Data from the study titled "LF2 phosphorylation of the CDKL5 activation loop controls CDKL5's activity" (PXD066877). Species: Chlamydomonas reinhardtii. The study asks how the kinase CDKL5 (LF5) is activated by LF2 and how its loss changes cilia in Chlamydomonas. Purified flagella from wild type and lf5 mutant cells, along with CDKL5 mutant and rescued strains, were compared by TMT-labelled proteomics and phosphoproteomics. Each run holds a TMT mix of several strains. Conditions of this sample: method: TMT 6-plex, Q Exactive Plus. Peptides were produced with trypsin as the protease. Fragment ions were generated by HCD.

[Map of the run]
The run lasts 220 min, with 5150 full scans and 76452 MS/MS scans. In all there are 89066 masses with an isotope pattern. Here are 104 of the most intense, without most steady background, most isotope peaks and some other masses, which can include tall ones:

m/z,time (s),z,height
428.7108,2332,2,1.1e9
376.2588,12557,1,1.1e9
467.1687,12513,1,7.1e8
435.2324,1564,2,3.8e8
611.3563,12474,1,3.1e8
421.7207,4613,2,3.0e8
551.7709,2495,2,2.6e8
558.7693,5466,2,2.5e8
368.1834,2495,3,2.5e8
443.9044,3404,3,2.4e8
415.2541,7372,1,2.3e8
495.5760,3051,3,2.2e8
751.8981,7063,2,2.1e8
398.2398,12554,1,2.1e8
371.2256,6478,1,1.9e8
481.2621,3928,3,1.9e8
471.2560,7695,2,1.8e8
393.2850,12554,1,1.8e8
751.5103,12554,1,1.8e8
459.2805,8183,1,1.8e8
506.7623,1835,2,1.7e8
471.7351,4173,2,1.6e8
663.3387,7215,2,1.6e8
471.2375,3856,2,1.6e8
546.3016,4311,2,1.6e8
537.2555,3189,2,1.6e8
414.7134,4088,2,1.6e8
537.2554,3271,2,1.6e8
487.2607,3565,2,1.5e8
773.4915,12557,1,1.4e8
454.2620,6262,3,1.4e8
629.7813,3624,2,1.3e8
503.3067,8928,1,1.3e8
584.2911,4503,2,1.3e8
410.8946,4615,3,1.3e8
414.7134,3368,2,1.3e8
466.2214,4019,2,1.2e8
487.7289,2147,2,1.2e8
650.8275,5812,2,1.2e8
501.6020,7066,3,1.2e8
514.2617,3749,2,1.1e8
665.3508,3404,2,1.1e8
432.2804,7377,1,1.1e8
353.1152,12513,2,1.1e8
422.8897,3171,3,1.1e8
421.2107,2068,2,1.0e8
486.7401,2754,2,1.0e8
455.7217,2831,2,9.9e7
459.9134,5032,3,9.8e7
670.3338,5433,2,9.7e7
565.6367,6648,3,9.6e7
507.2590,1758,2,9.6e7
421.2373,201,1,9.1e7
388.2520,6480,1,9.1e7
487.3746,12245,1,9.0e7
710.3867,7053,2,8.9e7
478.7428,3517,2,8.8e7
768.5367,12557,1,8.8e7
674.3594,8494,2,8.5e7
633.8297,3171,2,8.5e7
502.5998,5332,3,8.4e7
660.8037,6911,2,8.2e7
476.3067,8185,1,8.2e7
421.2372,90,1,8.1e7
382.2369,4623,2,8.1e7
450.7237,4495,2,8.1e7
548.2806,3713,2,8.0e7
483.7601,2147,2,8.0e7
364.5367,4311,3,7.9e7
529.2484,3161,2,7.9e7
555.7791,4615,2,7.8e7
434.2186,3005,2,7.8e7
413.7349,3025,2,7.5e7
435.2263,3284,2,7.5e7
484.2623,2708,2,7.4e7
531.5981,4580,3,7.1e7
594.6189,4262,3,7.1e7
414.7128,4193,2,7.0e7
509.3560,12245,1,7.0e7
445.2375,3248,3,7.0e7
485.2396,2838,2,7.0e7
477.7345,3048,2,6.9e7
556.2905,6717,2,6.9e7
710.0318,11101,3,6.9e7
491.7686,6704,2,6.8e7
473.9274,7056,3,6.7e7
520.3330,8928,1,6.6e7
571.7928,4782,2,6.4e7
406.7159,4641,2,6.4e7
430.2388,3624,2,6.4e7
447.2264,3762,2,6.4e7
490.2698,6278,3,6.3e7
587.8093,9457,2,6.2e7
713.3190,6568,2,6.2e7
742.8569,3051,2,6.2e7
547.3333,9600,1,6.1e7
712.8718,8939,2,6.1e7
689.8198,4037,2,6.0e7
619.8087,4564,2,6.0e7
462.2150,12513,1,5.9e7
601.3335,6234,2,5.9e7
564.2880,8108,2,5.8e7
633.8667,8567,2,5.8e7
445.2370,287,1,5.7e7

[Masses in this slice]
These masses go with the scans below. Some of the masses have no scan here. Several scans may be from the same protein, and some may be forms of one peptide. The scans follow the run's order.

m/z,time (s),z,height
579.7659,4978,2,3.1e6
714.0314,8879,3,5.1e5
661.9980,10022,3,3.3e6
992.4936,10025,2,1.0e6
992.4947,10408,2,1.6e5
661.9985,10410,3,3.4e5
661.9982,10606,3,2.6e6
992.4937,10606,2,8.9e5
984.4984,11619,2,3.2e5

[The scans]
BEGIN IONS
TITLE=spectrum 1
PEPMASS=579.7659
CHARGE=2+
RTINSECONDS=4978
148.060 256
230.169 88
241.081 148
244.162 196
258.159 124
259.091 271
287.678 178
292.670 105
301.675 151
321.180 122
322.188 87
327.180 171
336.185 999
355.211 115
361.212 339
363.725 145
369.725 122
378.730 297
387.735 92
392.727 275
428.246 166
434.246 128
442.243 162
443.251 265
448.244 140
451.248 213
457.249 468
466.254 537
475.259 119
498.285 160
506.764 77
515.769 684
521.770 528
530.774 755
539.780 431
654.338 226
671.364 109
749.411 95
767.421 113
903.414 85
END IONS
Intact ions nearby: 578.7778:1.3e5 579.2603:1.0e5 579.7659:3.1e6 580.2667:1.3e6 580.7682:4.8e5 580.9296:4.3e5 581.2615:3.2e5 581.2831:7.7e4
Ranking:
#1 [TMT6plex]-RESS[Phospho]LEE [75%]
#2 [TMT6plex]-RES[Phospho]SLEE [10%]
Source protein: Ion transport domain-containing protein (CHLRE_09g390578v5, A0A2K3DE40)
Peak assignments (first sequence): b4-H3PO4²⁺ (336.19); parent-H3PO4²⁺ (530.77); b6-H3PO4²⁺ (457.25); b5-H3PO4²⁺ (392.73); y2-H2O (259.09); y1 (148.06); b2-NH3 (498.29); b4-H3PO4 (671.36); whole tag (230.17)

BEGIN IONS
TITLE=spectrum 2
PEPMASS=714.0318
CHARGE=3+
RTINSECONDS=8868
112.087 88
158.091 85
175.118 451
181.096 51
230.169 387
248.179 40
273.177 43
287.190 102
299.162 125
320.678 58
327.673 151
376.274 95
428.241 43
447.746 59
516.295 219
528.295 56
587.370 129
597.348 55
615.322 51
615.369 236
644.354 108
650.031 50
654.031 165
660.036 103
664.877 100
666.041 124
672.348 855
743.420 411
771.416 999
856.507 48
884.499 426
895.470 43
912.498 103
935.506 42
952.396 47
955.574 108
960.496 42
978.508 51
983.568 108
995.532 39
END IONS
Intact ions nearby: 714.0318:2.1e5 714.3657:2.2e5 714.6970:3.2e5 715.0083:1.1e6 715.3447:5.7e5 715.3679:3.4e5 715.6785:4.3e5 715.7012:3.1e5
Ranking:
#1 [TMT6plex]-GPSGSGVLVM[Oxidation]GGPSS[Phospho]LTRR [50%]
#2 [TMT6plex]-GPSGSGVLVM[Oxidation]GGPS[Phospho]SLTRR [35%]
#3 [TMT6plex]-GPSGSGVLVM[Oxidation]GGPSSLT[Phospho]RR [10%]
Source protein: Ion transport domain-containing protein (CHLRE_09g390578v5, A0A2K3DE40)
Peak assignments (first sequence): b7 (771.42); b6 (672.35); y1 (175.12); b8 (884.50); a7 (743.42); whole tag (230.17); a6 (644.35); b9 (983.57); a9 (955.57); y9-H3PO4 (912.50); b1 (287.19); imm(R-NH3) (112.09); y1-NH3 (158.09); b4 (528.30); b5 (615.32); a8 (856.51); y8-H3PO4²⁺ (428.24); y4²⁺ (273.18)

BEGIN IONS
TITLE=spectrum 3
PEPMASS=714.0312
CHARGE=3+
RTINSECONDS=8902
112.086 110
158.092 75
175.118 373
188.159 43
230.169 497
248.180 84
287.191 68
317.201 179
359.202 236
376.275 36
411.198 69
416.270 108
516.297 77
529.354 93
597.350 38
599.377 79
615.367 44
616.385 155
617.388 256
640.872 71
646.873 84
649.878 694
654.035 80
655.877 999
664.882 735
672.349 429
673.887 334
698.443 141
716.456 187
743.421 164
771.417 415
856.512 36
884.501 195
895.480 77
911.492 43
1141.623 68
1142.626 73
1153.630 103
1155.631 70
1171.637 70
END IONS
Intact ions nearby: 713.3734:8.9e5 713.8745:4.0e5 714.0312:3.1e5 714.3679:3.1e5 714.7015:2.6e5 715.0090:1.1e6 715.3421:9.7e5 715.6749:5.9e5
Ranking:
#1 [TMT6plex]-GPSGSGVLVM[Oxidation]GGPS[Phospho]SLTRR [40%]
#2 [TMT6plex]-GPSGSGVLVM[Oxidation]GGPSS[Phospho]LTRR [35%]
#3 [TMT6plex]-GPSGSGVLVM[Oxidation]GGPSSLT[Phospho]RR [15%]
Source protein: Ion transport domain-containing protein (CHLRE_09g390578v5, A0A2K3DE40)
Peak assignments (first sequence): whole tag (230.17); b6 (672.35); b7 (771.42); y1 (175.12); b8 (884.50); a7 (743.42); imm(R-NH3) (112.09); y1-NH3 (158.09); b1 (287.19); a8 (856.51)

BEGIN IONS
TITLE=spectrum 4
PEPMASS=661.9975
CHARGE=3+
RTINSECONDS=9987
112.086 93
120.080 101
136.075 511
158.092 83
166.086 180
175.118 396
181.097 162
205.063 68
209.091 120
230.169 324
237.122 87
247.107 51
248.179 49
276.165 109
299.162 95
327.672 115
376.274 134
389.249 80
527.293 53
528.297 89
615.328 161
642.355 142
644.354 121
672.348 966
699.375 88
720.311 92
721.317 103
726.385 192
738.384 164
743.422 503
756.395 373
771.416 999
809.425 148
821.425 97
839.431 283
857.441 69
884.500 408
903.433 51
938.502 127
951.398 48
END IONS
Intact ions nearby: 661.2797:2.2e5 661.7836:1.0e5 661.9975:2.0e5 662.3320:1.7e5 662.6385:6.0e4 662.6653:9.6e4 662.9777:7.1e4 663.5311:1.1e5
Ranking:
#1 [TMT6plex]-GPSGSGVLVM[Oxidation]GGPSS[Phospho]LTR [60%]
#2 [TMT6plex]-GPSGSGVLVM[Oxidation]GGPS[Phospho]SLTR [40%]
Source protein: Ion transport domain-containing protein (CHLRE_09g390578v5, A0A2K3DE40)
Peak assignments (first sequence): b7 (771.42); b6 (672.35); a7 (743.42); b8 (884.50); y1 (175.12); y8-H3PO4 (756.40); whole tag (230.17); b5 (615.33); y6-H3PO4 (642.36); a6 (644.35); y2 (276.17); imm(R-NH3) (112.09); b4 (528.30); y7-H3PO4 (699.38); y1-NH3 (158.09); y3 (389.25); internal M[Oxidation]G (205.06); y9-H3PO4 (903.43)

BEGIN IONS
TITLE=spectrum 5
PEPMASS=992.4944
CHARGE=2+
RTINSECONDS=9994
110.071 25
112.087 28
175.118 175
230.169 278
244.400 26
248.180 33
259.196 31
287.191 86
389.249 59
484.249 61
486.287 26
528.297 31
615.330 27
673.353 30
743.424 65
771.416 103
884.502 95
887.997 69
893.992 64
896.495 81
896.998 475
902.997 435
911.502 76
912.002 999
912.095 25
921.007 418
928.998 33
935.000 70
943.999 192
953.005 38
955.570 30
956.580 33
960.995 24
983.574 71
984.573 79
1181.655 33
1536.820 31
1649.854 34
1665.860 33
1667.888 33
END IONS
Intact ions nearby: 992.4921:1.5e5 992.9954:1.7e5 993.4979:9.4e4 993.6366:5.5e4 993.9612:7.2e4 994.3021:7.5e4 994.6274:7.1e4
Ranking:
#1 [TMT6plex]-GPSGSGVLVM[Oxidation]GGPSS[Phospho]LTR [55%]
#2 [TMT6plex]-GPSGSGVLVM[Oxidation]GGPS[Phospho]SLTR [30%]
#3 anything else [15%]
Source protein: Ion transport domain-containing protein (CHLRE_09g390578v5, A0A2K3DE40)
Peak assignments (first sequence): whole tag (230.17); y1 (175.12); b7 (771.42); b8 (884.50); b1 (287.19); b9 isotope (984.57); b9 (983.57); a7 (743.42); y3 (389.25); a9 isotope (956.58); b4 (528.30); a1 (259.20); a9 (955.57); imm(R-NH3) (112.09); b5 (615.33)

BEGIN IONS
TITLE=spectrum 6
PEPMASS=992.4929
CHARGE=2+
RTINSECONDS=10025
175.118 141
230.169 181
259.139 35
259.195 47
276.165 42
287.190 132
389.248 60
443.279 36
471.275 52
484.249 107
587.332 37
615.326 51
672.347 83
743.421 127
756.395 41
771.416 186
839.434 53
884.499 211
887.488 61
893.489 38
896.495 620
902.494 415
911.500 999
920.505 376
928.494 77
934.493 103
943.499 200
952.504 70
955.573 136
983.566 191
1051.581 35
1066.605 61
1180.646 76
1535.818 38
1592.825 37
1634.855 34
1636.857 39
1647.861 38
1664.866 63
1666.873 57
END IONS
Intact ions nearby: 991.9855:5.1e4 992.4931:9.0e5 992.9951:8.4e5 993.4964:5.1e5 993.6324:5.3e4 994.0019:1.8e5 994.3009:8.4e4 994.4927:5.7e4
Ranking:
#1 [TMT6plex]-GPSGSGVLVM[Oxidation]GGPSS[Phospho]LTR [50%]
#2 [TMT6plex]-GPSGSGVLVM[Oxidation]GGPS[Phospho]SLTR [45%]
Source protein: Ion transport domain-containing protein (CHLRE_09g390578v5, A0A2K3DE40)
Peak assignments (first sequence): b8 (884.50); parent-H3PO4²⁺ (943.50); b9 (983.57); b7 (771.42); whole tag (230.17); y1 (175.12); a9 (955.57); b1 (287.19); a7 (743.42); b6 (672.35); b12-CH4SO (1180.65); b10-CH4SO (1066.61); y3 (389.25); b3 (471.28); b5 (615.33); a1 (259.20); y2 (276.17); y8-H3PO4 (756.40); a5 (587.33); a3 (443.28); y2-NH3 (259.14)

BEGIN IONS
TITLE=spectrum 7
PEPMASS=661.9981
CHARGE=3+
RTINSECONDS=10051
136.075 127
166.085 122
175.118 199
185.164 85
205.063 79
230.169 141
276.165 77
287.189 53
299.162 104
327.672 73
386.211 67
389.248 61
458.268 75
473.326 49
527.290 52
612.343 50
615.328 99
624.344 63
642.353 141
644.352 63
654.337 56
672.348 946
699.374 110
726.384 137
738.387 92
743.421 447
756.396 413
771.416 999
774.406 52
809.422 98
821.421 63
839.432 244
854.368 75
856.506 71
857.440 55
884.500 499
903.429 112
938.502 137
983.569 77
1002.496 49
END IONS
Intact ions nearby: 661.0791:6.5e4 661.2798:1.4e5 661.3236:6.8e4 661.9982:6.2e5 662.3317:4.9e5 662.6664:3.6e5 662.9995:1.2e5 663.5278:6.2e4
Ranking:
#1 [TMT6plex]-GPSGSGVLVM[Oxidation]GGPSS[Phospho]LTR [85%]
#2 [TMT6plex]-GPSGSGVLVM[Oxidation]GGPS[Phospho]SLTR [10%]
Source protein: Ion transport domain-containing protein (CHLRE_09g390578v5, A0A2K3DE40)
Peak assignments (first sequence): b7 (771.42); b6 (672.35); b8 (884.50); a7 (743.42); y8-H3PO4 (756.40); y1 (175.12); y6-H3PO4 (642.35); whole tag (230.17); y9-H3PO4 (903.43); y7-H3PO4 (699.37); b5 (615.33); internal M[Oxidation]G (205.06); b9 (983.57); y2 (276.17); y4-H3PO4 (458.27); y8 (854.37); a8 (856.51); a6 (644.35); y3 (389.25); b6-H2O (654.34); b1 (287.19); y10-H3PO4 (1002.50)

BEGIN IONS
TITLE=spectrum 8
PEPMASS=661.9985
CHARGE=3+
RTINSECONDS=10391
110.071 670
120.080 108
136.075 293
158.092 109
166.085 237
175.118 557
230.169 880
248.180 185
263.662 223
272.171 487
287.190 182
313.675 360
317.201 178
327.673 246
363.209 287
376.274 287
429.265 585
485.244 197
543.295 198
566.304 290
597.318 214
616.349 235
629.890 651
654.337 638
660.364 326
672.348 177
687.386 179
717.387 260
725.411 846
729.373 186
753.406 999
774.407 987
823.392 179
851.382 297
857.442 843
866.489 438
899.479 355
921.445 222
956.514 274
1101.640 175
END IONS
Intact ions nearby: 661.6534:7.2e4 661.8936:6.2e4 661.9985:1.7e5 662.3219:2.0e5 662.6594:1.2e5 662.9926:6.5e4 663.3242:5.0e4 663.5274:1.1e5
Ranking:
#1 [TMT6plex]-GPSGS[Phospho]GVLVM[Oxidation]GGPSSLTR [55%]
#2 [TMT6plex]-GPS[Phospho]GSGVLVM[Oxidation]GGPSSLTR [45%]
Source protein: Ion transport domain-containing protein (CHLRE_09g390578v5, A0A2K3DE40)
Peak assignments (first sequence): b7-H3PO4 (753.41); y8 (774.41); whole tag (230.17); y9-CH4SO (857.44); b6-H3PO4 (654.34); y1 (175.12); b8-H3PO4 (866.49); y6 (660.36); b7 (851.38); y10-CH4SO (956.51); y7 (717.39); y9 (921.45); b5-H3PO4 (597.32); b1 (287.19); a7 (823.39); y1-NH3 (158.09)

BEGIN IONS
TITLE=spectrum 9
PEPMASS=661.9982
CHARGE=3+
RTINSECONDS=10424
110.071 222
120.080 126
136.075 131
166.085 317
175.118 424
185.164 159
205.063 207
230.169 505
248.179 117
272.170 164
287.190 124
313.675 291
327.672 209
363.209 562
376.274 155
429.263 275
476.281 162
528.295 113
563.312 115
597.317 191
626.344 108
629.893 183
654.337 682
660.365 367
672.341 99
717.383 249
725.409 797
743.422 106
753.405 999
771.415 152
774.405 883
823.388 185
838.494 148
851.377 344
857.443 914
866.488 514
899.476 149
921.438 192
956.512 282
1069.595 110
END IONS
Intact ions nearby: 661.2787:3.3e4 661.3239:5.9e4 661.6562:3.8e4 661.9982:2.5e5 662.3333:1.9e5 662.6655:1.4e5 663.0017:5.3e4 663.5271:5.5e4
Ranking:
#1 [TMT6plex]-GPSGS[Phospho]GVLVM[Oxidation]GGPSSLTR [95%]
Source protein: Ion transport domain-containing protein (CHLRE_09g390578v5, A0A2K3DE40)
Peak assignments: b7-H3PO4 (753.41); y9-CH4SO (857.44); y8 (774.41); b6-H3PO4 (654.34); b8-H3PO4 (866.49); whole tag (230.17); y1 (175.12); y6 (660.37); b7 (851.38); y10-CH4SO (956.51); y7 (717.38); internal M[Oxidation]G (205.06); y9 (921.44); b5-H3PO4 (597.32); a7 (823.39); y4 (476.28); b1 (287.19); y5 (563.31); b4 (528.30); y11-CH4SO (1069.60)

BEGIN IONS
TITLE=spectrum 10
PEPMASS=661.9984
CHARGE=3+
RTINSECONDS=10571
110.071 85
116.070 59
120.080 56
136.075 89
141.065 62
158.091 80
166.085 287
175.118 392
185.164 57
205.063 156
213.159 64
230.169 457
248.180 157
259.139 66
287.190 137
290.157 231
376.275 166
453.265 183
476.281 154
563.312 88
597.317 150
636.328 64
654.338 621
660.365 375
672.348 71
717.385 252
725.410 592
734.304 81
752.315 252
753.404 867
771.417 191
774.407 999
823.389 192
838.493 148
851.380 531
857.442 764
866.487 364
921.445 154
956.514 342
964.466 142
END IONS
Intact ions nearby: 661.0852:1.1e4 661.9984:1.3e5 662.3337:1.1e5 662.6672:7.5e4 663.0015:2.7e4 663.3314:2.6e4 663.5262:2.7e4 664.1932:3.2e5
The same precursor as scan 9, but 2 min later. A modification may sit on another residue here, which would move the fragments between the two sites. Shared peaks include that scan's b7, y1, y4, y5, y6, y7, y8 and y9.
Ranking:
#1 [TMT6plex]-GPS[Phospho]GSGVLVM[Oxidation]GGPSSLTR [90%]
#2 [TMT6plex]-GPSGS[Phospho]GVLVM[Oxidation]GGPSSLTR [10%]
Source protein: Ion transport domain-containing protein (CHLRE_09g390578v5, A0A2K3DE40)
Peak assignments (first sequence): y8 (774.41); b7-H3PO4 (753.40); y9-CH4SO (857.44); b6-H3PO4 (654.34); b7 (851.38); whole tag (230.17); y1 (175.12); y6 (660.37); b8-H3PO4 (866.49); y10-CH4SO (956.51); b6 (752.32); y7 (717.39); a7 (823.39); b3-H3PO4 (453.27); internal M[Oxidation]G (205.06); y4 (476.28); y9 (921.45); b5-H3PO4 (597.32); b8 (964.47); b1 (287.19); y5 (563.31); b6-H2O (734.30); y1-NH3 (158.09); y2-NH3 (259.14); internal VL (213.16); internal VL-CO (185.16)

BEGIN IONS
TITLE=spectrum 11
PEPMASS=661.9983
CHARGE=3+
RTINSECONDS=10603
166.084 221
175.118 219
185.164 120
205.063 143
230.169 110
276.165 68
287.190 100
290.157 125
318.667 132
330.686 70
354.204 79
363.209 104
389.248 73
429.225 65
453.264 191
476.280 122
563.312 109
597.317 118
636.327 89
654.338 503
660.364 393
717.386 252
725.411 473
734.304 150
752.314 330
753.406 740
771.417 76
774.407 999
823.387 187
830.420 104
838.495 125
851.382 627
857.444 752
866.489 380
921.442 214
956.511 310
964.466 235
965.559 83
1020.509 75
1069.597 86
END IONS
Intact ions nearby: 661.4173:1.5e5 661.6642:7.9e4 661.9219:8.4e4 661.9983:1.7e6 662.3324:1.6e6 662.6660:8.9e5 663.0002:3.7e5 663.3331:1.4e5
Same precursor as scan 10. The peaks in common include that scan's b8, y1, y4, y5, y6, y7, y8 and y9.
Ranking:
#1 [TMT6plex]-GPS[Phospho]GSGVLVM[Oxidation]GGPSSLTR [95%]
Source protein: Ion transport domain-containing protein (CHLRE_09g390578v5, A0A2K3DE40)
Peak assignments: y8 (774.41); y9-CH4SO (857.44); b7-H3PO4 (753.41); b7 (851.38); b6-H3PO4 (654.34); y6 (660.36); b8-H3PO4 (866.49); b6 (752.31); y10-CH4SO (956.51); y7 (717.39); b8 (964.47); y1 (175.12); y9 (921.44); b3-H3PO4 (453.26); a7 (823.39); b6-H2O (734.30); internal M[Oxidation]G (205.06); y4 (476.28); b5-H3PO4 (597.32); whole tag (230.17); y5 (563.31); b1 (287.19); y11-CH4SO (1069.60); b9-H3PO4 (965.56); y10 (1020.51); y3 (389.25); y6²⁺ (330.69); y2 (276.17)

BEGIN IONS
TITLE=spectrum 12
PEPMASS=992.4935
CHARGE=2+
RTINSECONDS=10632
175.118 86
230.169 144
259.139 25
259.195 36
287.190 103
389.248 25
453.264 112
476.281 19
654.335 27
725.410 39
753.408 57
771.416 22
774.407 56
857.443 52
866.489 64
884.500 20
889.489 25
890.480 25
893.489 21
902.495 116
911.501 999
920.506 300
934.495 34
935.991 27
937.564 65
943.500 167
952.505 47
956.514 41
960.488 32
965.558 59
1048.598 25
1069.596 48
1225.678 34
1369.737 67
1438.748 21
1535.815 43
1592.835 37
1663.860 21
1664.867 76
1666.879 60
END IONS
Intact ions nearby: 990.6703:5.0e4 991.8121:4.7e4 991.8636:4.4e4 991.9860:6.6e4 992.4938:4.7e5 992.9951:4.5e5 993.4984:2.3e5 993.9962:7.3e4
The same neutral mass as scan 7, in a different charge state, but 10 min later. A modification may sit on another residue here, which would move the fragments between the two sites. Shared peaks include scan 7's b1, y1 and y3.
Ranking:
#1 [TMT6plex]-GPS[Phospho]GSGVLVM[Oxidation]GGPSSLTR [80%]
#2 [TMT6plex]-GPSGS[Phospho]GVLVM[Oxidation]GGPSSLTR [15%]
Source protein: Ion transport domain-containing protein (CHLRE_09g390578v5, A0A2K3DE40)
Peak assignments (first sequence): parent-H3PO4²⁺ (943.50); whole tag (230.17); b3-H3PO4 (453.26); b1 (287.19); y1 (175.12); y15-CH4SO (1369.74); b8-H3PO4 (866.49); b9-H3PO4 (965.56); b7-H3PO4 (753.41); y8 (774.41); y9-CH4SO (857.44); y11-CH4SO (1069.60); y10-CH4SO (956.51); a1 (259.20); y13-CH4SO (1225.68); parent-CH4SO²⁺ (960.49); b6-H3PO4 (654.34); y2-NH3 (259.14); y3 (389.25); y4 (476.28)

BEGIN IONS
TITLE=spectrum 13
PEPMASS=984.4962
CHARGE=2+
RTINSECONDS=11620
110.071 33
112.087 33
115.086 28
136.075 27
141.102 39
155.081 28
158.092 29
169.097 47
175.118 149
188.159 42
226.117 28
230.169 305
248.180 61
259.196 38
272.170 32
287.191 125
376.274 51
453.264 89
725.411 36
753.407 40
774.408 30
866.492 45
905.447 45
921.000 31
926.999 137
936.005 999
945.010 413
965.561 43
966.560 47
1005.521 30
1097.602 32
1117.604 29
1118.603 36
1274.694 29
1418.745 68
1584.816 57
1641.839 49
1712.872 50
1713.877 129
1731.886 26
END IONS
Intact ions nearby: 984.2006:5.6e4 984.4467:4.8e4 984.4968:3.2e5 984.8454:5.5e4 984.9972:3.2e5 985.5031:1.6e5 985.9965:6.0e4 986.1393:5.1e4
Compared with scan 9, this peptide measures about 15.99 Da lighter. Shared peaks include scan 9's b1, y1 and y8. Shifted by that mass: scan 9's y9 to 905.45.
Ranking:
#1 [TMT6plex]-GPS[Phospho]GSGVLVMGGPSSLTR [70%]
#2 [TMT6plex]-GPSGS[Phospho]GVLVMGGPSSLTR [20%]
Source protein: Ion transport domain-containing protein (CHLRE_09g390578v5, A0A2K3DE40)
Peak assignments (first sequence): whole tag (230.17); y1 (175.12); b1 (287.19); b3-H3PO4 (453.26); b9-H3PO4 isotope (966.56); y9 (905.45); b8-H3PO4 (866.49); b9-H3PO4 (965.56); b7-H3PO4 (753.41); a1 (259.20); y11 isotope (1118.60); imm(R-NH3) (112.09); y8 (774.41); y1-NH3 (158.09); y11 (1117.60)

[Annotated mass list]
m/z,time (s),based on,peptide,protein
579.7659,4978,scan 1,[TMT6plex]-RESS[Phospho]LEE (site uncertain),Ion transport domain-containing protein (A0A2K3DE40)
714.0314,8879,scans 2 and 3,[TMT6plex]-GPSGSGVLVM[Oxidation]GGPSS[Phospho]LTRR (site uncertain),Ion transport domain-containing protein (A0A2K3DE40)
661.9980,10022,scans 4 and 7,[TMT6plex]-GPSGSGVLVM[Oxidation]GGPSS[Phospho]LTR (site uncertain),Ion transport domain-containing protein (A0A2K3DE40)
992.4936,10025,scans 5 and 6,[TMT6plex]-GPSGSGVLVM[Oxidation]GGPSS[Phospho]LTR (site uncertain),Ion transport domain-containing protein (A0A2K3DE40)
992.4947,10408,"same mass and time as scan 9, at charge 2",[TMT6plex]-GPSGS[Phospho]GVLVM[Oxidation]GGPSSLTR,Ion transport domain-containing protein (A0A2K3DE40)
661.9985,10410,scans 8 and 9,[TMT6plex]-GPSGS[Phospho]GVLVM[Oxidation]GGPSSLTR,Ion transport domain-containing protein (A0A2K3DE40)
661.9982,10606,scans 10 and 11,[TMT6plex]-GPS[Phospho]GSGVLVM[Oxidation]GGPSSLTR,Ion transport domain-containing protein (A0A2K3DE40)
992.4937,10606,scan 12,[TMT6plex]-GPS[Phospho]GSGVLVM[Oxidation]GGPSSLTR (site uncertain),Ion transport domain-containing protein (A0A2K3DE40)
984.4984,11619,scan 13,[TMT6plex]-GPS[Phospho]GSGVLVMGGPSSLTR (site uncertain),Ion transport domain-containing protein (A0A2K3DE40)

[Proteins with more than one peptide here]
- Scans 1, 2, 3, 4, 5, 6, 7, 8, 9, 10, 11, 12 and 13: 3 peptides of Ion transport domain-containing protein (CHLRE_09g390578v5, A0A2K3DE40). These scans cover residues 1374-1392 and 1398-1404 of its 1404 residues.